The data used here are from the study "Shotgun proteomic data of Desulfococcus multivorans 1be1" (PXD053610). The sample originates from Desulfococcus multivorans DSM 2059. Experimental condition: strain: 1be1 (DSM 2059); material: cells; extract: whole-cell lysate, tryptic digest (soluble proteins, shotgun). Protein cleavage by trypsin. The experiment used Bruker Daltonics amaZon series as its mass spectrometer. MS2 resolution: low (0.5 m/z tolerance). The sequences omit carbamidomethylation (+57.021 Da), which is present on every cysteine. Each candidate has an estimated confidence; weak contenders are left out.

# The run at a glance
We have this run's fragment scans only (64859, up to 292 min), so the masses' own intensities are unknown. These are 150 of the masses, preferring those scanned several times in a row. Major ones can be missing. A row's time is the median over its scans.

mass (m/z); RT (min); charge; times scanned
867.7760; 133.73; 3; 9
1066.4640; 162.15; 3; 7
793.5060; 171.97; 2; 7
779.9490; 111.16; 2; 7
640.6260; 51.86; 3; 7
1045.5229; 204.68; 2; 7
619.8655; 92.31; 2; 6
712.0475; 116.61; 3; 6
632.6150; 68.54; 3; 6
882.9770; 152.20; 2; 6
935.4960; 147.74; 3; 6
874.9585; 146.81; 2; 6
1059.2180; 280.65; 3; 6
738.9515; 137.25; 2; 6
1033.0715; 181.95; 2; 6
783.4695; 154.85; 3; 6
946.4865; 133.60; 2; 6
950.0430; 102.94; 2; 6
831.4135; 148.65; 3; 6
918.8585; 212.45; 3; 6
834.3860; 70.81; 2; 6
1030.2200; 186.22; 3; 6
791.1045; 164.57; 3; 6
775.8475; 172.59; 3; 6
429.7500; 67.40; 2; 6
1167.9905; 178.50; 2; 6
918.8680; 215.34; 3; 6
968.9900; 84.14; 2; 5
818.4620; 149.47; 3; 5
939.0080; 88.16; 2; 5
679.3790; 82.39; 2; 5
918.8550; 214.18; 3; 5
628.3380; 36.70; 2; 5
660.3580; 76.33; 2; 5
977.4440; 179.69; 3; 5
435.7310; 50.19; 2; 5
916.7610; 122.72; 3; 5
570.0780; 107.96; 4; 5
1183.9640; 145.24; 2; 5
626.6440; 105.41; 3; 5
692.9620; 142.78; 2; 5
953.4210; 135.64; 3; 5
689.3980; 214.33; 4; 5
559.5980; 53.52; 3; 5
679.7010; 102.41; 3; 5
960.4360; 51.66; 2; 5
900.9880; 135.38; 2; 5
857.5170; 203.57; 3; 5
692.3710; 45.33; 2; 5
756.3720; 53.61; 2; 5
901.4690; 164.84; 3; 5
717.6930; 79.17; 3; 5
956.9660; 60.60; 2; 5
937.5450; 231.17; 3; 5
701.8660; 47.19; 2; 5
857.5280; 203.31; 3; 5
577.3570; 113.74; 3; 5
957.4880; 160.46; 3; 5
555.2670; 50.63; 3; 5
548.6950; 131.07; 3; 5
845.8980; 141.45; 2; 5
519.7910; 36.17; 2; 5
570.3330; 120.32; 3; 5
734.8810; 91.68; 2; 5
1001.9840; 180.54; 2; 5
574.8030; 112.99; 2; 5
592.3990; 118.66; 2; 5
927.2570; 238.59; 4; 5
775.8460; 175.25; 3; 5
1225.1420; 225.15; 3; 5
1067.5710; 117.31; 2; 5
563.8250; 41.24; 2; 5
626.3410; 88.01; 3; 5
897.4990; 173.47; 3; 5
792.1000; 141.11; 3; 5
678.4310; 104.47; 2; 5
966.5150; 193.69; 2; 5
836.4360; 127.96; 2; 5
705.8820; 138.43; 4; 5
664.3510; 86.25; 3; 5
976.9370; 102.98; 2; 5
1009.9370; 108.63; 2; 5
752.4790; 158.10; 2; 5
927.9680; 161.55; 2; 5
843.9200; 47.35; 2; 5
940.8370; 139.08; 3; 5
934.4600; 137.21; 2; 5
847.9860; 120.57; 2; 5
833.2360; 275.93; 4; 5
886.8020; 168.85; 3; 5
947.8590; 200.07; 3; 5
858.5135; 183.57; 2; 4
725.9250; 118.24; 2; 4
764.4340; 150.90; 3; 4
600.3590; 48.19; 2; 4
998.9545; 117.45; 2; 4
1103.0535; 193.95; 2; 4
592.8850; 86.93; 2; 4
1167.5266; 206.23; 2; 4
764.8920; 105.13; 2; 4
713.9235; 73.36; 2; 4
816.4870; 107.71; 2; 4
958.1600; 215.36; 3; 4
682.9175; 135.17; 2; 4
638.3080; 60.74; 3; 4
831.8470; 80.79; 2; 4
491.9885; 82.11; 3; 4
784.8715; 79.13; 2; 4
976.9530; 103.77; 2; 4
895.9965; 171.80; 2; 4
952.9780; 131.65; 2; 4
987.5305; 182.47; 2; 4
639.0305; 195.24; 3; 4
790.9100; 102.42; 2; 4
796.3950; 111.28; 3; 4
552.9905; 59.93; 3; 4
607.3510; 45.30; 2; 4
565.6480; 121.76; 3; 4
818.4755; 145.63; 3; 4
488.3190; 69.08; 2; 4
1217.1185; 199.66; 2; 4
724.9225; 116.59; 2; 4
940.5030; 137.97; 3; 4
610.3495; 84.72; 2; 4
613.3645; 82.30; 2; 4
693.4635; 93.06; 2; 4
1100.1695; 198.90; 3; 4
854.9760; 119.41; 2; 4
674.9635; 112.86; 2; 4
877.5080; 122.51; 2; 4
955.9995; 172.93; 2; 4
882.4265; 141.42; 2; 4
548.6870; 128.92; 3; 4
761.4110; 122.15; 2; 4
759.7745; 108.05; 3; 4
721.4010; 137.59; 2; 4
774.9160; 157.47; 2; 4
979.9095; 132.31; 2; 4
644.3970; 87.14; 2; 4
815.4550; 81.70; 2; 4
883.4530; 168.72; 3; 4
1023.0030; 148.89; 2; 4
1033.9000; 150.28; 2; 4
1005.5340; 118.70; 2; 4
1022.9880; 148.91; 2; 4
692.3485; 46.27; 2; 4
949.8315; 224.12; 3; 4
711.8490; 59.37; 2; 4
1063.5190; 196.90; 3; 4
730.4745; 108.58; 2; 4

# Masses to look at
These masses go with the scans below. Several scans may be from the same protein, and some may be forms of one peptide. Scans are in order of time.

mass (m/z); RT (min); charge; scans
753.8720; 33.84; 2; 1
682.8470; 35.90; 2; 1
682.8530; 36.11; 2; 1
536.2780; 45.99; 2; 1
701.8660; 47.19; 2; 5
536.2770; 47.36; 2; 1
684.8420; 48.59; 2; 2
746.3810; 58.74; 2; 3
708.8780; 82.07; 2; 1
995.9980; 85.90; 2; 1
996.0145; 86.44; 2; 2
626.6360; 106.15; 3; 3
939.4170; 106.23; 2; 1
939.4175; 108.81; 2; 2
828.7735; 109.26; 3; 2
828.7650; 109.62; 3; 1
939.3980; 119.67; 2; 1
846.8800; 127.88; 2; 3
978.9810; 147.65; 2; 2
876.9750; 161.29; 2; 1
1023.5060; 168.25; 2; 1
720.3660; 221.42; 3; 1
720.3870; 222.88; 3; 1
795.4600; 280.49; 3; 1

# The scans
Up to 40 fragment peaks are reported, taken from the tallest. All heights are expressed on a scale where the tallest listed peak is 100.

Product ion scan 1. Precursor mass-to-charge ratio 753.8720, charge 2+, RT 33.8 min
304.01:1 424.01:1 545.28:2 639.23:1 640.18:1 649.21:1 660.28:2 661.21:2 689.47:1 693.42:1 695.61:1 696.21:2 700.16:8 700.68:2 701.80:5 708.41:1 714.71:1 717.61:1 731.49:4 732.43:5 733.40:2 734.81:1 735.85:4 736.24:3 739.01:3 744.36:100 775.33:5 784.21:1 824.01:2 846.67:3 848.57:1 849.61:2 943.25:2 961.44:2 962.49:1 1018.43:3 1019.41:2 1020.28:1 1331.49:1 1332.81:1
Annotation:
* 731.49 = y6
* 744.36 = prec-H2O++
* 775.33 = b7
* 1018.43 = y9
* 1019.41 = y9 isotope
Proposed peptides:
  EVMKGDDADEIKR picked at isotope +1	confident
Protein: Chaperone protein DnaK (dnaK, S7VBF7)

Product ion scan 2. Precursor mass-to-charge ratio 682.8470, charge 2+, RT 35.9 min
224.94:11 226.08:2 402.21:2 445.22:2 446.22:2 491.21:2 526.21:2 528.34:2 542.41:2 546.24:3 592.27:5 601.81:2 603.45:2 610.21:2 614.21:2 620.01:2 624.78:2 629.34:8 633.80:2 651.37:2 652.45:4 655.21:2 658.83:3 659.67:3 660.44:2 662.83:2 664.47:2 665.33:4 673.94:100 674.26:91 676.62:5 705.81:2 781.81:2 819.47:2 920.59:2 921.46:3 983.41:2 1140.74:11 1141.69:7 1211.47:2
Annotation:
* 224.94 = b2
* 402.21 = y4-H2O
* 445.22 = b4
* 528.34 = b5-H2O
* 546.24 = b5
* 592.27 = y6
* 603.45 = b6
* 673.94 = prec-H2O++
* 819.47 = y9
* 920.59 = y10
* 1140.74 = y12
* 1141.69 = y12 isotope
Proposed peptides:
  HSGYTGGLTATTAK	confident
Protein: Large ribosomal subunit protein uL13 (rplM, S7TS63)

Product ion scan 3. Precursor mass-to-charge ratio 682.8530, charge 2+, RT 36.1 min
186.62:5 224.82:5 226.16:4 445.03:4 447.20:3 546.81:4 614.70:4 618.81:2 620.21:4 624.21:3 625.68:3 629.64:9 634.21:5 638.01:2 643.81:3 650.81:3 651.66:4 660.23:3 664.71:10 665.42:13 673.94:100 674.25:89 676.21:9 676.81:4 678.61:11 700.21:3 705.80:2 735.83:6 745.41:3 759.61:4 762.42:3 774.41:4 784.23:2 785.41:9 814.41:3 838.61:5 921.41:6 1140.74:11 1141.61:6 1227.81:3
Same precursor as scan 2 and at about the same time. Recurring here: scan 2's b2, b4 and y12.
Annotation:
* 224.82 = b2
* 445.03 = b4
* 660.23 = b7
* 673.94 = prec-H2O++
* 762.42 = y8
* 1140.74 = y12
* 1141.61 = y12 isotope
Proposed peptides:
  HSGYTGGLTATTAK	fairly confident
Protein: Large ribosomal subunit protein uL13 (rplM, S7TS63)

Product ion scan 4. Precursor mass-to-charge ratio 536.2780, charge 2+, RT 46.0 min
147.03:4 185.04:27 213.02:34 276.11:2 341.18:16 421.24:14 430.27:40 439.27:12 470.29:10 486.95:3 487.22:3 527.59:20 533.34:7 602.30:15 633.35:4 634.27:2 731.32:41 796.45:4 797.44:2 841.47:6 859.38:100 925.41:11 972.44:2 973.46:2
Annotation:
* 147.03 = y1
* 185.04 = a2
* 213.02 = b2
* 276.11 = y2
* 341.18 = b3
* 421.24 = y3-H2O
* 430.27 = y6++
* 439.27 = y3
* 470.29 = b4
* 486.95 = y7++
* 527.59 = prec-H2O++
* 602.30 = y4
* 633.35 = b5
* 731.32 = y5
* 796.45 = b6
* 797.44 = b6 isotope
* 841.47 = y6-H2O
* 859.38 = y6
* 925.41 = b7
* 972.44 = y7
Proposed peptides:
  VLQEYYEK	confident
Protein: Sulfur relay protein, TusE/DsrC/DsvC family (dsmv_0536, S7TGE7)

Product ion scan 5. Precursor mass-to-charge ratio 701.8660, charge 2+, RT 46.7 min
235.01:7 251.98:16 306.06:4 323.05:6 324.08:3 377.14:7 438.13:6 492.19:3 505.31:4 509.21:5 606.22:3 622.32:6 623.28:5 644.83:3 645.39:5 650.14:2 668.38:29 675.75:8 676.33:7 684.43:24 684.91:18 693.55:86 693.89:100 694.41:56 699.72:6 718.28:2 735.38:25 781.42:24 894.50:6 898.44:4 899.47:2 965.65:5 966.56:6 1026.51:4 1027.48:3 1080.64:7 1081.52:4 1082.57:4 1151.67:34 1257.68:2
Annotation:
* 235.01 = b2-NH3
* 251.98 = b2
* 306.06 = b3-NH3
* 323.05 = b3
* 377.14 = y3
* 438.13 = b4
* 492.19 = b5-NH3
* 505.31 = y4
* 509.21 = b5
* 622.32 = b6
* 644.83 = y11++
* 668.38 = y5
* 718.28 = b7-NH3
* 735.38 = b7
* 781.42 = y6
* 894.50 = y7
* 898.44 = b8
* 899.47 = b8 isotope
* 965.65 = y8
* 1026.51 = b9
* 1027.48 = b9 isotope
* 1080.64 = y9
* 1081.52 = y9 isotope
* 1151.67 = y10
Proposed peptides:
  NHADALIYQTEK	confident
Protein: Chaperone protein DnaK (dnaK, S7VBF7)

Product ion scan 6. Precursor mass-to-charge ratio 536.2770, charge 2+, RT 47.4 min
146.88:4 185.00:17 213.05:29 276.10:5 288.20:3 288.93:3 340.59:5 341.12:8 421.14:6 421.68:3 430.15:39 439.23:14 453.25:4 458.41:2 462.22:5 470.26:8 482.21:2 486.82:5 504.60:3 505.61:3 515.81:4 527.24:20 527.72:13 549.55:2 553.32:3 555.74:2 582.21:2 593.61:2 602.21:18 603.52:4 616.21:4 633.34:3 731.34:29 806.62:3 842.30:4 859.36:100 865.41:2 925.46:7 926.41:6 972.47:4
Same precursor as scan 4. Shared peaks include that scan's y2, y3, y4, y5, y6, y6++, y7 and y7++.
Annotation:
* 185.00 = a2
* 213.05 = b2
* 276.10 = y2
* 341.12 = b3
* 430.15 = y6++
* 439.23 = y3
* 453.25 = b4-NH3
* 470.26 = b4
* 486.82 = y7++
* 527.24 = prec-H2O++
* 602.21 = y4
* 616.21 = b5-NH3
* 633.34 = b5
* 731.34 = y5
* 842.30 = y6-NH3
* 859.36 = y6
* 925.46 = b7
* 972.47 = y7
Proposed peptides:
  VLQEYYEK	confident
Protein: Sulfur relay protein, TusE/DsrC/DsvC family (dsmv_0536, S7TGE7)

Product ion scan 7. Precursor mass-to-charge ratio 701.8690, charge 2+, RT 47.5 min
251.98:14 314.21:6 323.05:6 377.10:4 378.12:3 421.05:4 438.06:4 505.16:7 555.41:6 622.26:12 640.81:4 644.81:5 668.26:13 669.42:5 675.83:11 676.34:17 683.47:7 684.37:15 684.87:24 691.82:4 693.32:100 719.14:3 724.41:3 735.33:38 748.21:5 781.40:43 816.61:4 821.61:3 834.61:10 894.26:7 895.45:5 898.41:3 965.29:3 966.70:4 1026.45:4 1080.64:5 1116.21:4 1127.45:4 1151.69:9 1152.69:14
The same precursor as scan 5. Shared peaks include that scan's y4, y5, y6, y7, y8, y9, y10 and y11++.
Annotation:
* 251.98 = b2
* 323.05 = b3
* 377.10 = y3
* 421.05 = b4-NH3
* 438.06 = b4
* 505.16 = y4
* 622.26 = b6
* 644.81 = y11++
* 668.26 = y5
* 669.42 = y5 isotope
* 735.33 = b7
* 781.40 = y6
* 894.26 = y7
* 895.45 = y7 isotope
* 898.41 = b8
* 965.29 = y8
* 1026.45 = b9
* 1080.64 = y9
* 1127.45 = b10
* 1151.69 = y10
Proposed peptides:
  NHADALIYQTEK	confident
Protein: Chaperone protein DnaK (dnaK, S7VBF7)

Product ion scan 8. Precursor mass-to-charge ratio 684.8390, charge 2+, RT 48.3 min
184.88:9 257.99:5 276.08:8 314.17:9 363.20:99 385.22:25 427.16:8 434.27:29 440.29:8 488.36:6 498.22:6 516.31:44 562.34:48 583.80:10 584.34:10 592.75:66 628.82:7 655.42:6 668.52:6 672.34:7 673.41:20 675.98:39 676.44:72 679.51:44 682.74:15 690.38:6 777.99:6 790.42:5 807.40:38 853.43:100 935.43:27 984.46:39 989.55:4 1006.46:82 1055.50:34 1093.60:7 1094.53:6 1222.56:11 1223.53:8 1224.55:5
Annotation:
* 276.08 = y2
* 314.17 = b3
* 363.20 = y3
* 385.22 = b4
* 427.16 = y7++
* 434.27 = y4
* 488.36 = a5
* 498.22 = b5-H2O
* 516.31 = b5
* 562.34 = y5
* 583.80 = y10-H2O++
* 592.75 = y10++
* 672.34 = y6-H2O
* 673.41 = y6-NH3
* 675.98 = prec-H2O++
* 679.51 = b6
* 690.38 = y6
* 790.42 = b7-NH3
* 807.40 = b7
* 853.43 = y7
* 935.43 = b8
* 984.46 = y8
* 989.55 = b9-NH3
* 1006.46 = b9
* 1055.50 = y9
* 1093.60 = b10
* 1094.53 = b10 isotope
* 1222.56 = b11
* 1223.53 = b11 isotope
Proposed peptides:
  LAEAMYQQASEK	confident
Protein: Chaperone protein DnaK (dnaK, S7VBF7)

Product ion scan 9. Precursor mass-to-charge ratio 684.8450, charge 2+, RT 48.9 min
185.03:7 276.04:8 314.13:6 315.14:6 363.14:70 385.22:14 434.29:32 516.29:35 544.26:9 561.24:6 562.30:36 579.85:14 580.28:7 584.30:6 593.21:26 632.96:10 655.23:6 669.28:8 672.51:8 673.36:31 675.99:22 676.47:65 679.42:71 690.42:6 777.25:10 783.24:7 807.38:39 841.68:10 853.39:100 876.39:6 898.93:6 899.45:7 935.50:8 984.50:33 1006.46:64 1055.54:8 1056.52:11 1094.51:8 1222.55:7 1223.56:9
Same precursor as scan 8. Shared peaks include scan 8's y3, y4, y5, y6, y7, y8, y9 and y10++.
Annotation:
* 185.03 = b2
* 276.04 = y2
* 314.13 = b3
* 363.14 = y3
* 385.22 = b4
* 434.29 = y4
* 516.29 = b5
* 544.26 = y5-H2O
* 562.30 = y5
* 593.21 = y10++
* 673.36 = y6-NH3
* 675.99 = prec-H2O++
* 679.42 = b6
* 690.42 = y6
* 807.38 = b7
* 853.39 = y7
* 935.50 = b8
* 984.50 = y8
* 1006.46 = b9
* 1055.54 = y9
* 1222.55 = b11
Proposed peptides:
  LAEAMYQQASEK	confident
Protein: Chaperone protein DnaK (dnaK, S7VBF7)

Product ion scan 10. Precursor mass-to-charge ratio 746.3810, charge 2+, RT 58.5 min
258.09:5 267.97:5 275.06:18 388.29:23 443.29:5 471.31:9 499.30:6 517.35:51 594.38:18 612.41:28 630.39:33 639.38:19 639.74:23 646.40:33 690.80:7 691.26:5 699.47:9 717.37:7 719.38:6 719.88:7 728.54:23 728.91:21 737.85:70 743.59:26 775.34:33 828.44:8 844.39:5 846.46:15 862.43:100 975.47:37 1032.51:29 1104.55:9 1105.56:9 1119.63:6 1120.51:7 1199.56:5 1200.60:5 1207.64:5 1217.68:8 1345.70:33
Annotation:
* 275.06 = y2
* 388.29 = y3
* 443.29 = b5-NH3
* 517.35 = y4 or b6
* 612.41 = b7-H2O
* 630.39 = b7
* 639.74 = y12++
* 646.40 = y5
* 699.47 = b8-H2O
* 717.37 = b8
* 737.85 = prec-H2O++
* 775.34 = y6
* 828.44 = b9-H2O
* 844.39 = y7-H2O
* 846.46 = b9
* 862.43 = y7
* 975.47 = y8 or b10
* 1032.51 = y9
* 1104.55 = b11
* 1119.63 = y10
* 1199.56 = b12-H2O
* 1200.60 = b12-NH3
* 1217.68 = b12
* 1345.70 = b13
Proposed peptides:
  ITASSGLSEEEIQK	confident
Protein: Chaperone protein DnaK (dnaK, S7VBF7)

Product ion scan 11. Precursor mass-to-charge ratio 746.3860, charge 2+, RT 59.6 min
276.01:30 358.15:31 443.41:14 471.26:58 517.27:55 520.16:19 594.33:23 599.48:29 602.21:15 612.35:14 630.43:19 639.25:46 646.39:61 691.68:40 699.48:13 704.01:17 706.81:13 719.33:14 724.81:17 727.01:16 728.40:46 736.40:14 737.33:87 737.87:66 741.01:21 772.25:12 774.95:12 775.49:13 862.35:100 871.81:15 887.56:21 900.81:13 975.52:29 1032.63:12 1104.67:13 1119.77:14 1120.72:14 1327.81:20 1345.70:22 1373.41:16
The same precursor as scan 10. Recurring here: scan 10's b11, b13, y5, y6, y7, y9, y10 and y12++.
Annotation:
* 517.27 = b6 or y4
* 612.35 = b7-H2O
* 630.43 = b7
* 639.25 = y12++
* 646.39 = y5
* 699.48 = b8-H2O
* 737.33 = prec-H2O++
* 775.49 = y6
* 862.35 = y7
* 975.52 = y8 or b10
* 1032.63 = y9
* 1104.67 = b11
* 1119.77 = y10
* 1345.70 = b13
Proposed peptides:
  ITASSGLSEEEIQK	confident
Protein: Chaperone protein DnaK (dnaK, S7VBF7)

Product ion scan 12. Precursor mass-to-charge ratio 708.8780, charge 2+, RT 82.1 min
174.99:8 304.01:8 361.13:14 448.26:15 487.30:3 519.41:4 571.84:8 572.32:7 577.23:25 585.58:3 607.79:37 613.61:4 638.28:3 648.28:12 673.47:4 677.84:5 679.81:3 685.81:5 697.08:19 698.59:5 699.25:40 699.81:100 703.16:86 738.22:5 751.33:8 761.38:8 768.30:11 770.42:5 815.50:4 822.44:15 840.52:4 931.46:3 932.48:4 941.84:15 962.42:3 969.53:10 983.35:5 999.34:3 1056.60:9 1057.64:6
Annotation:
* 304.01 = y2
* 361.13 = y3
* 448.26 = y4
* 577.23 = y5
* 607.79 = y12++
* 638.28 = b7-H2O
* 648.28 = y6
* 699.81 = prec-H2O++
* 751.33 = b8-H2O
* 761.38 = y7
* 822.44 = b9-H2O
* 840.52 = b9
* 931.46 = y9
* 969.53 = b10
* 1056.60 = b11
* 1057.64 = b11 isotope
Proposed peptides:
  TTPSVVAIAESGER	confident
Protein: Chaperone protein DnaK (dnaK, S7VBF7)

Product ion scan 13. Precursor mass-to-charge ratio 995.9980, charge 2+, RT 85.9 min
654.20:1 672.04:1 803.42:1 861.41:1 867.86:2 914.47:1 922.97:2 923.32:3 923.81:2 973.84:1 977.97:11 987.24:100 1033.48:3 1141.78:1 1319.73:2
Annotation:
* 861.41 = y7
* 914.47 = b8
* 987.24 = prec-H2O++
* 1319.73 = y11
Proposed peptides:
  EQEGIDELTDEHHLVVK	fairly confident
Protein: Sulfur relay protein, TusE/DsrC/DsvC family (dsmv_0536, S7TGE7)

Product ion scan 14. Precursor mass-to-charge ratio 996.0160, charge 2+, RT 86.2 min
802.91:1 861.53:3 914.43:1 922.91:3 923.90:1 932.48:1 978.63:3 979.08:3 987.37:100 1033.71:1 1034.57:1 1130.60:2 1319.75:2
Annotation:
* 861.53 = y7
* 914.43 = b8
* 987.37 = prec-H2O++
* 1130.60 = b10
Proposed peptides:
  EQEGIDELTDEHHLVVK	fairly confident
Protein: Sulfur relay protein, TusE/DsrC/DsvC family (dsmv_0536, S7TGE7)

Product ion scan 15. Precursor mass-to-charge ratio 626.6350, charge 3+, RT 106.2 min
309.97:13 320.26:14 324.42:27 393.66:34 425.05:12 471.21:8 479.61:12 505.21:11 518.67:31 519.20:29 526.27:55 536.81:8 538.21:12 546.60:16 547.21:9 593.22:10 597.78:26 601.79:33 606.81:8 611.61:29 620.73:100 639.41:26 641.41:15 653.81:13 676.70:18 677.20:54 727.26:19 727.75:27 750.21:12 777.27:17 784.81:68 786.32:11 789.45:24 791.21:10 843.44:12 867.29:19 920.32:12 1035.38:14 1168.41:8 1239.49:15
Annotation:
* 309.97 = y2
* 320.26 = y5++
* 393.66 = y6++
* 425.05 = y3
* 479.61 = y8++
* 518.67 = b9++
* 526.27 = y4
* 546.60 = b10++
* 601.79 = y10++
* 639.41 = y5
* 677.20 = b12++
* 727.75 = b13++
* 784.81 = b14++
* 786.32 = y6
* 791.21 = b7
* 843.44 = y7
* 920.32 = b8
* 1035.38 = b9
* 1239.49 = b11
Proposed peptides:
  GKEFDVDEDGFITDYK	confident
Protein: Sulfur relay protein, TusE/DsrC/DsvC family (dsmv_0536, S7TGE7)

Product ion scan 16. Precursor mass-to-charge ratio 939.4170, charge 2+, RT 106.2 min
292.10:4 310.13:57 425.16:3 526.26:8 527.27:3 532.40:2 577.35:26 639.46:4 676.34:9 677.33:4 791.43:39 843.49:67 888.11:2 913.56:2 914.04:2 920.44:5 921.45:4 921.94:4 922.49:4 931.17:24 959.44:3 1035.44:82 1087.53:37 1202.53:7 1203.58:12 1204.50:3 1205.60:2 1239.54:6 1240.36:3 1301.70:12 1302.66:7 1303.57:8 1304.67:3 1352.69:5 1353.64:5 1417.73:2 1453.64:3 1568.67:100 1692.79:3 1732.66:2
Same neutral mass as scan 15, at another charge and at about the same time. Shared peaks include that scan's b8, b9, b11, y2, y3, y4, y5 and y7.
Annotation:
* 292.10 = y2-H2O
* 310.13 = y2
* 425.16 = y3
* 526.26 = y4
* 527.27 = y4 isotope
* 577.35 = b5
* 639.46 = y5
* 676.34 = b6
* 677.33 = b6 isotope
* 791.43 = b7
* 843.49 = y7
* 920.44 = b8
* 931.17 = prec-NH3++
* 1035.44 = b9
* 1087.53 = y9
* 1202.53 = y10
* 1239.54 = b11
* 1240.36 = b11 isotope
* 1301.70 = y11
* 1302.66 = y11 isotope
* 1352.69 = b12
* 1353.64 = b12 isotope
* 1453.64 = b13
* 1568.67 = b14
* 1692.79 = y14
Proposed peptides:
  GKEFDVDEDGFITDYK	confident
Protein: Sulfur relay protein, TusE/DsrC/DsvC family (dsmv_0536, S7TGE7)

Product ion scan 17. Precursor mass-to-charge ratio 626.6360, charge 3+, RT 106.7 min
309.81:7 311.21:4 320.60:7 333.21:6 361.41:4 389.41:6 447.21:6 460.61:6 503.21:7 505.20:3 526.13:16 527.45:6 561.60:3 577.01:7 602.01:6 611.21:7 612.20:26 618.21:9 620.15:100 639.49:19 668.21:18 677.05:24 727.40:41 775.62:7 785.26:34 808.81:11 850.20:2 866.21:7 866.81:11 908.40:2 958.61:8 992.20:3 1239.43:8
The same precursor as scan 15. Shared peaks include scan 15's b11, b12++, b13++, b14++, y4 and y5.
Annotation:
* 460.61 = b8++
* 526.13 = y4
* 577.01 = b5
* 611.21 = b11-H2O++
* 612.20 = b11-NH3++
* 620.15 = b11++
* 639.49 = y5
* 668.21 = b12-NH3++ or b12-H2O++
* 677.05 = b12++
* 727.40 = b13++
* 785.26 = b14++
* 866.81 = b15++
* 1239.43 = b11
Proposed peptides:
  GKEFDVDEDGFITDYK	confident
Protein: Sulfur relay protein, TusE/DsrC/DsvC family (dsmv_0536, S7TGE7)

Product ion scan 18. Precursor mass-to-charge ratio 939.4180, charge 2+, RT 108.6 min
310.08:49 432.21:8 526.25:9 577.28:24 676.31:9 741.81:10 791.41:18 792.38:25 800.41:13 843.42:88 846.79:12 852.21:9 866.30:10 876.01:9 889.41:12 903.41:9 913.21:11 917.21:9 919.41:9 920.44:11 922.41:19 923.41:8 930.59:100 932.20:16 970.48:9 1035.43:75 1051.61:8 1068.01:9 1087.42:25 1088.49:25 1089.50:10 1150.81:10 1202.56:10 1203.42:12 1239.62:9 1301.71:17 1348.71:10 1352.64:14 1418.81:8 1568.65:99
Same precursor as scan 16, but 2 min later. Recurring here: that scan's b12, b14, y2, y4, y7, y9, y10 and y11.
Annotation:
* 310.08 = y2
* 526.25 = y4
* 577.28 = b5
* 676.31 = b6
* 791.41 = b7
* 843.42 = y7
* 846.79 = y14++
* 903.41 = b8-NH3
* 920.44 = b8
* 930.59 = prec-H2O++
* 1035.43 = b9
* 1087.42 = y9
* 1202.56 = y10
* 1239.62 = b11
* 1301.71 = y11
* 1352.64 = b12
* 1568.65 = b14
Proposed peptides:
  GKEFDVDEDGFITDYK	confident
Protein: Sulfur relay protein, TusE/DsrC/DsvC family (dsmv_0536, S7TGE7)

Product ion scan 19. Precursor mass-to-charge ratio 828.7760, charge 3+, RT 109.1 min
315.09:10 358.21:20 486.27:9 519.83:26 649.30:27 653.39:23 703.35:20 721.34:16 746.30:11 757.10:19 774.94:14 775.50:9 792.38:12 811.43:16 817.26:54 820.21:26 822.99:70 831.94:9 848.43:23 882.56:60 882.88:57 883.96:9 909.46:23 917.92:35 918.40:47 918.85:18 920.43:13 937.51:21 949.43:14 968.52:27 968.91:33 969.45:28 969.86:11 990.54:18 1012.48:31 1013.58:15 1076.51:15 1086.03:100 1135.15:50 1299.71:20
Annotation:
* 315.09 = b3
* 519.83 = y9++
* 653.39 = y12++
* 703.35 = b7-H2O
* 721.34 = b7
* 757.10 = y21+++
* 822.99 = prec-H2O+++
* 831.94 = y15++
* 882.56 = y16++
* 918.40 = y17++
* 920.43 = b9-NH3
* 937.51 = b9
* 968.91 = y18++
* 1012.48 = y19++
* 1076.51 = y20-H2O++
* 1086.03 = y20++
* 1135.15 = y21++
Proposed peptides:
  SQVFSTATDNQPAVSIHVLQGER	fairly confident
Protein: Chaperone protein DnaK (dnaK, S7VBF7)

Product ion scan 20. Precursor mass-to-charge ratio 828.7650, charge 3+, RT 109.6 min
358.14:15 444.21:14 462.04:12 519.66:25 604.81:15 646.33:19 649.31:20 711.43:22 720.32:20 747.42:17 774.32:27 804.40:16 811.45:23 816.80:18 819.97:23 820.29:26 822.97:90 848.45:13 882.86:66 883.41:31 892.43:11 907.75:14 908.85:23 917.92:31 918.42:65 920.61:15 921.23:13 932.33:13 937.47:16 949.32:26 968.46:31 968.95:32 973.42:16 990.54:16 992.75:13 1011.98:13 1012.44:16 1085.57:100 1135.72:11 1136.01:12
The same precursor as scan 19 and at about the same time. The peaks in common include scan 19's b9, y16++, y17++, y18++, y19++ and y20++.
Annotation:
* 444.21 = b4-H2O
* 462.04 = b4
* 604.81 = y11++
* 646.33 = y18+++
* 774.32 = y14++
* 804.40 = b8-H2O
* 822.97 = prec-H2O+++
* 882.86 = y16++
* 883.41 = b17-H2O++
* 892.43 = b17++
* 918.42 = y17++
* 937.47 = b9
* 968.95 = y18++
* 1012.44 = y19++
* 1085.57 = y20++
Proposed peptides:
  SQVFSTATDNQPAVSIHVLQGER	fairly confident
Protein: Chaperone protein DnaK (dnaK, S7VBF7)

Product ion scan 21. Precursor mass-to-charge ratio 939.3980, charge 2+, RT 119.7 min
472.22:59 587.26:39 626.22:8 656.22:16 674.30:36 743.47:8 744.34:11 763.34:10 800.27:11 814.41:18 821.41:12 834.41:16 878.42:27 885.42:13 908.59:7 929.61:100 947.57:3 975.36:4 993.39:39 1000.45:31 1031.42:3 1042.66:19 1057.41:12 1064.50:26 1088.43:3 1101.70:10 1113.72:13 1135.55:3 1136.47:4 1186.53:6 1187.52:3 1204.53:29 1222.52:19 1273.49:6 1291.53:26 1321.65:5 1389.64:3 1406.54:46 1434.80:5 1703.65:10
Annotation:
* 472.22 = y4
* 587.26 = y5
* 656.22 = b5
* 674.30 = y6
* 743.47 = b6
* 800.27 = y15++
* 814.41 = b7
* 821.41 = y7
* 878.42 = y8
* 885.42 = b8
* 975.36 = y9-H2O
* 993.39 = y9
* 1000.45 = b9
* 1057.41 = b10
* 1064.50 = y10
* 1135.55 = y11
* 1186.53 = b11-H2O
* 1187.52 = b11-H2O isotope
* 1204.53 = b11
* 1222.52 = y12
* 1273.49 = b12-H2O
* 1291.53 = b12
* 1321.65 = y13
* 1406.54 = b13
* 1703.65 = b16
Proposed peptides:
  FMYDVSAADGFSDPAER	confident
Protein: Tellurite resistance TerB (dsmv_3134, S7TFF6)

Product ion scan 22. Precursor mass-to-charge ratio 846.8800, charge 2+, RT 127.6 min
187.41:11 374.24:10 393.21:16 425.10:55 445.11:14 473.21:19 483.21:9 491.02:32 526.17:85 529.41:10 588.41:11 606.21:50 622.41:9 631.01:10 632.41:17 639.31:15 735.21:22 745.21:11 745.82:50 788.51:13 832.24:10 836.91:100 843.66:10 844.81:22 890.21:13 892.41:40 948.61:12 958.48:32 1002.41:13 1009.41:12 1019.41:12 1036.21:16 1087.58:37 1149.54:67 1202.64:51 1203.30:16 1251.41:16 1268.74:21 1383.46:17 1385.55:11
Against scan 16, this peptide measures about 185.07 Da lighter. Shared peaks include that scan's y3, y4, y5, y9 and y10. Shifted by that mass: scan 16's b6 to 491.02 (b4 here), b7 to 606.21 (b5 here), b8 to 735.21 (b6 here), b13 to 1268.74 (b11 here), b14 to 1383.46 (b12 here).
Annotation:
* 374.24 = b3-H2O
* 425.10 = y3
* 473.21 = b4-H2O
* 491.02 = b4
* 526.17 = y4
* 606.21 = b5
* 622.41 = y5-NH3
* 639.31 = y5
* 735.21 = b6
* 832.24 = b7-H2O
* 958.48 = y8
* 1087.58 = y9
* 1149.54 = b10-H2O
* 1202.64 = y10
* 1268.74 = b11
* 1383.46 = b12
Proposed peptides:
  EFDVDEDGFITDYK	confident
Protein: Sulfur relay protein, TusE/DsrC/DsvC family (dsmv_0536, S7TGE7)

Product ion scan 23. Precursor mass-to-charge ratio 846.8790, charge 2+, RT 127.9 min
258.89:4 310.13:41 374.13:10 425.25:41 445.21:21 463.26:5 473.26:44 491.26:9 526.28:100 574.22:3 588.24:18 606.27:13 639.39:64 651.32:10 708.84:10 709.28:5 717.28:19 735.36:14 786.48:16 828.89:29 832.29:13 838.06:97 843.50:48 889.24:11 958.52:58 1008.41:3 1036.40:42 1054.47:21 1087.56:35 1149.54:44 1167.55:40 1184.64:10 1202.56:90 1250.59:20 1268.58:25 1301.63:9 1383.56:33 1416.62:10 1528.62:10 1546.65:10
Same precursor as scan 22 and at about the same time. Shared peaks include scan 22's b11, b12, y3, y4, y5, y8, y9 and y10.
Annotation:
* 310.13 = y2
* 374.13 = b3-H2O
* 425.25 = y3
* 463.26 = a4
* 473.26 = b4-H2O
* 491.26 = b4
* 526.28 = y4
* 588.24 = b5-H2O
* 606.27 = b5
* 639.39 = y5
* 651.32 = y11++
* 708.84 = y12++
* 717.28 = b6-H2O
* 735.36 = b6
* 786.48 = y6
* 832.29 = b7-H2O
* 838.06 = prec-H2O++
* 843.50 = y7
* 889.24 = b8-H2O
* 958.52 = y8
* 1036.40 = b9-H2O
* 1054.47 = b9
* 1087.56 = y9
* 1149.54 = b10-H2O
* 1167.55 = b10
* 1184.64 = y10-H2O
* 1202.56 = y10
* 1250.59 = b11-H2O
* 1268.58 = b11
* 1301.63 = y11
* 1383.56 = b12
* 1416.62 = y12
* 1528.62 = b13-H2O
* 1546.65 = b13
Proposed peptides:
  EFDVDEDGFITDYK	confident
Protein: Sulfur relay protein, TusE/DsrC/DsvC family (dsmv_0536, S7TGE7)

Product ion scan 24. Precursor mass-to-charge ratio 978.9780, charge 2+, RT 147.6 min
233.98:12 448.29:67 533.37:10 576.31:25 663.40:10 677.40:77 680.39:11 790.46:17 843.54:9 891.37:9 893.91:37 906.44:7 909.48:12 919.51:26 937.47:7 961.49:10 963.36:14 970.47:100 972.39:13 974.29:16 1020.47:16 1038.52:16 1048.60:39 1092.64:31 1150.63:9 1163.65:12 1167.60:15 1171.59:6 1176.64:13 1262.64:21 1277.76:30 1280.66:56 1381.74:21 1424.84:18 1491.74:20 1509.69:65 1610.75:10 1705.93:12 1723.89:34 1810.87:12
Annotation:
* 233.98 = y2
* 448.29 = y4
* 533.37 = b5
* 576.31 = y5
* 663.40 = b6-NH3
* 677.40 = y6
* 680.39 = b6
* 790.46 = y7
* 843.54 = y14++
* 891.37 = b8-H2O
* 893.91 = y15++
* 909.48 = b8
* 919.51 = y8
* 1020.47 = b9-H2O
* 1038.52 = b9
* 1048.60 = y9
* 1150.63 = b10-NH3
* 1167.60 = b10
* 1176.64 = y10
* 1262.64 = b11-H2O
* 1277.76 = y11
* 1280.66 = b11
* 1381.74 = b12
* 1424.84 = y12
* 1491.74 = b13-H2O
* 1509.69 = b13
* 1610.75 = b14
* 1705.93 = b15-H2O
* 1723.89 = b15
* 1810.87 = b16
Proposed peptides:
  GITNFFTQEEITQTLSK	confident
Protein: Tellurite resistance TerB (dsmv_3134, S7TFF6)

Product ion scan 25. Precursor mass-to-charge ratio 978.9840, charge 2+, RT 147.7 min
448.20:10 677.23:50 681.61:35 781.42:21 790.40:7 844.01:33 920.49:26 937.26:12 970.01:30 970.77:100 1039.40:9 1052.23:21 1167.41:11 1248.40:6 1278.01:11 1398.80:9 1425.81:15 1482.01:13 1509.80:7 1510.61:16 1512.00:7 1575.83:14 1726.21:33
The same precursor as scan 24 and at about the same time. Recurring here: that scan's b10, b13, y4, y6 and y7.
Annotation:
* 448.20 = y4
* 677.23 = y6
* 781.42 = b7
* 790.40 = y7
* 970.01 = prec-H2O++
* 970.77 = prec-NH3++
* 1167.41 = b10
* 1509.80 = b13
Proposed peptides:
  GITNFFTQEEITQTLSK	fairly confident
Protein: Tellurite resistance TerB (dsmv_3134, S7TFF6)

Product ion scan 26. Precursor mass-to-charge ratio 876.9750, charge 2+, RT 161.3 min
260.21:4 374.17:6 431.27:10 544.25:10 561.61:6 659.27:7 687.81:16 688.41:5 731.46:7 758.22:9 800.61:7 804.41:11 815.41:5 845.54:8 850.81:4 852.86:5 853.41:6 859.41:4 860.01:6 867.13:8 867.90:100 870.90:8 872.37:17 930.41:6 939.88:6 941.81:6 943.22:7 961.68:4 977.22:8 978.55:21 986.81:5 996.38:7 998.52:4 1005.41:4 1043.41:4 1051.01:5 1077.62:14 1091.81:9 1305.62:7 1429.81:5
Annotation:
* 260.21 = y2
* 374.17 = y3
* 431.27 = y4
* 544.25 = y5
* 659.27 = b6-NH3
* 687.81 = y13++
* 731.46 = y14++
* 758.22 = b7-NH3
* 804.41 = y7
* 867.90 = prec-H2O++
* 978.55 = y9
* 1077.62 = y10
* 1305.62 = b12-NH3
Proposed peptides:
  QYSPAEVSSFILGNIK	confident
Protein: Chaperone protein DnaK (dnaK, S7VBF7)

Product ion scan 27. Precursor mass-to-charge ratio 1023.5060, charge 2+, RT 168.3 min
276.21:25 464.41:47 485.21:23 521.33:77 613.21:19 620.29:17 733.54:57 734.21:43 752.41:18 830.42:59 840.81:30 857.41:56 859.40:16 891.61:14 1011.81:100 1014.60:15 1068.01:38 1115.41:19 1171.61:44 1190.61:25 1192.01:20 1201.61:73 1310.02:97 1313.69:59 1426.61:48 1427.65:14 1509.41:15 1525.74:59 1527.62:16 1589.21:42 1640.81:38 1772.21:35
Annotation:
* 276.21 = y2
* 464.41 = y4
* 521.33 = y5
* 620.29 = y6
* 733.54 = y7
* 857.41 = b9
* 1014.60 = prec-H2O++
* 1313.69 = b13
* 1426.61 = b14
* 1427.65 = b14 isotope
* 1525.74 = b15
Proposed peptides:
  DAGLSNADIDEVILVGGMTR	fairly confident
Protein: Chaperone protein DnaK (dnaK, S7VBF7)

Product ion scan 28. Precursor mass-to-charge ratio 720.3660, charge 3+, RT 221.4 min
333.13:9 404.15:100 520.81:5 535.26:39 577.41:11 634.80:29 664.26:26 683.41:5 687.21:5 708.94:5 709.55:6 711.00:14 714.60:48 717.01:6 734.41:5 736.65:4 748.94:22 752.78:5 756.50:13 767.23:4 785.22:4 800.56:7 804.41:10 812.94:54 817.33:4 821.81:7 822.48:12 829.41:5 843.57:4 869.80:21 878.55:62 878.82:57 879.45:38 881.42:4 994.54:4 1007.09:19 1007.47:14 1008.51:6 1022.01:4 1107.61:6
Annotation:
* 333.13 = y5++
* 404.15 = y3
* 520.81 = b10++
* 535.26 = y4
* 577.41 = b11++
* 634.80 = b12++
* 664.26 = y5
* 714.60 = prec-H2O+++
* 804.41 = b15-NH3++ or b15-H2O++
* 812.94 = b15++
* 869.80 = b16-H2O++ or b16-NH3++
* 878.55 = b16++
* 1007.09 = b18++
Proposed peptides:
  TKLEGLVADLLDNLEMPCK	confident
Protein: Chaperone protein DnaK (dnaK, S7VBF7)

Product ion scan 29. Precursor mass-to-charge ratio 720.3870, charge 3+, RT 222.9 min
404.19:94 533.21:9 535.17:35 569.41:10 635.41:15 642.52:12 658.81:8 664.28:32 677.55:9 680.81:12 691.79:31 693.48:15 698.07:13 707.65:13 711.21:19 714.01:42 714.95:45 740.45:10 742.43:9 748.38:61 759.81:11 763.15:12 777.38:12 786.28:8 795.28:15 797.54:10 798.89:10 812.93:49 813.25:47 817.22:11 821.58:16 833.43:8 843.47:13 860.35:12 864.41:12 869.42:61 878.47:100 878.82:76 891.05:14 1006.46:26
The same precursor as scan 28. The peaks in common include scan 28's b15++, b16++, y3, y4 and y5.
Annotation:
* 404.19 = y3
* 535.17 = y4
* 642.52 = b6
* 664.28 = y5
* 691.79 = b13++
* 748.38 = b14++
* 759.81 = y13++
* 777.38 = y6
* 812.93 = b15++
* 869.42 = b16-H2O++
* 878.47 = b16++
* 1006.46 = y8
Proposed peptides:
  TKLEGLVADLLDNLEMPCK	fairly confident
Protein: Chaperone protein DnaK (dnaK, S7VBF7)

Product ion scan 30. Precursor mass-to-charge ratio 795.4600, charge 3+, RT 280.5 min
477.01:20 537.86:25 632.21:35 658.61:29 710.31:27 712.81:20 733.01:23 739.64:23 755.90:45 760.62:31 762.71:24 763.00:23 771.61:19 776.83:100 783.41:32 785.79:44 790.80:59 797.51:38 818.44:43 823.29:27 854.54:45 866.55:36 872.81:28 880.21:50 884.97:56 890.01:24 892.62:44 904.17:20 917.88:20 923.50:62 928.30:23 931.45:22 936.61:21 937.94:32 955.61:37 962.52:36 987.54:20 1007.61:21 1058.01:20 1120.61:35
Annotation: no ion series assigned
Proposed peptides: unidentified

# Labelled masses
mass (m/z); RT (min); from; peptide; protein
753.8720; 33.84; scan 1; EVMKGDDADEIKR picked at isotope +1; dnaK
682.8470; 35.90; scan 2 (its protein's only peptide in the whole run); HSGYTGGLTATTAK; rplM (rests on one peptide)
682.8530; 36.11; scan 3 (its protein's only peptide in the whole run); HSGYTGGLTATTAK; rplM (rests on one peptide)
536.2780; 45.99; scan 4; VLQEYYEK; Sulfur relay protein, TusE/DsrC/DsvC family (S7TGE7)
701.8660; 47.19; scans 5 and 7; NHADALIYQTEK; dnaK
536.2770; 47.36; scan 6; VLQEYYEK; Sulfur relay protein, TusE/DsrC/DsvC family (S7TGE7)
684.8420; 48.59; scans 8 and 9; LAEAMYQQASEK; dnaK
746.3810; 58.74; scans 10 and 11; ITASSGLSEEEIQK; dnaK
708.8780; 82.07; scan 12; TTPSVVAIAESGER; dnaK
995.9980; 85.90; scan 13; EQEGIDELTDEHHLVVK; Sulfur relay protein, TusE/DsrC/DsvC family (S7TGE7)
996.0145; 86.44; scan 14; EQEGIDELTDEHHLVVK; Sulfur relay protein, TusE/DsrC/DsvC family (S7TGE7)
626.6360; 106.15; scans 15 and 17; GKEFDVDEDGFITDYK; Sulfur relay protein, TusE/DsrC/DsvC family (S7TGE7)
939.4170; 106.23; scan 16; GKEFDVDEDGFITDYK; Sulfur relay protein, TusE/DsrC/DsvC family (S7TGE7)
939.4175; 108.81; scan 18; GKEFDVDEDGFITDYK; Sulfur relay protein, TusE/DsrC/DsvC family (S7TGE7)
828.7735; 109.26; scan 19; SQVFSTATDNQPAVSIHVLQGER; dnaK
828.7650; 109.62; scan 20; SQVFSTATDNQPAVSIHVLQGER; dnaK
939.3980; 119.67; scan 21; FMYDVSAADGFSDPAER; Tellurite resistance TerB (S7TFF6)
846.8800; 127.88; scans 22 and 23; EFDVDEDGFITDYK; Sulfur relay protein, TusE/DsrC/DsvC family (S7TGE7)
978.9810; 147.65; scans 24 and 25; GITNFFTQEEITQTLSK; Tellurite resistance TerB (S7TFF6)
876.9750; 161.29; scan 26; QYSPAEVSSFILGNIK; dnaK
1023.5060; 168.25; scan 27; DAGLSNADIDEVILVGGMTR; dnaK
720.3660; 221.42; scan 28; TKLEGLVADLLDNLEMPCK; dnaK
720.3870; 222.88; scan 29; TKLEGLVADLLDNLEMPCK; dnaK
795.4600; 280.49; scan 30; unknown; -

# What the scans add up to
- Scans 1, 5, 7, 8, 9, 10, 11, 12, 19, 20, 26, 27, 28 and 29: 9 peptides of Chaperone protein DnaK (dnaK, S7VBF7). These scans cover residues 35-48, 109-124, 298-316, 321-340, 418-440, 496-509, 532-543, 569-581 and 593-604 of its 639 residues.
- Scans 4, 6, 13, 14, 15, 16, 17, 18, 22 and 23: 4 peptides of Sulfur relay protein, TusE/DsrC/DsvC family (dsmv_0536, S7TGE7). These scans cover residues 8-23 and 35-59 of its 105 residues.
- Scans 21, 24 and 25: 2 peptides of Tellurite resistance TerB (dsmv_3134, S7TFF6). These scans cover residues 77-93 and 129-145 of its 223 residues.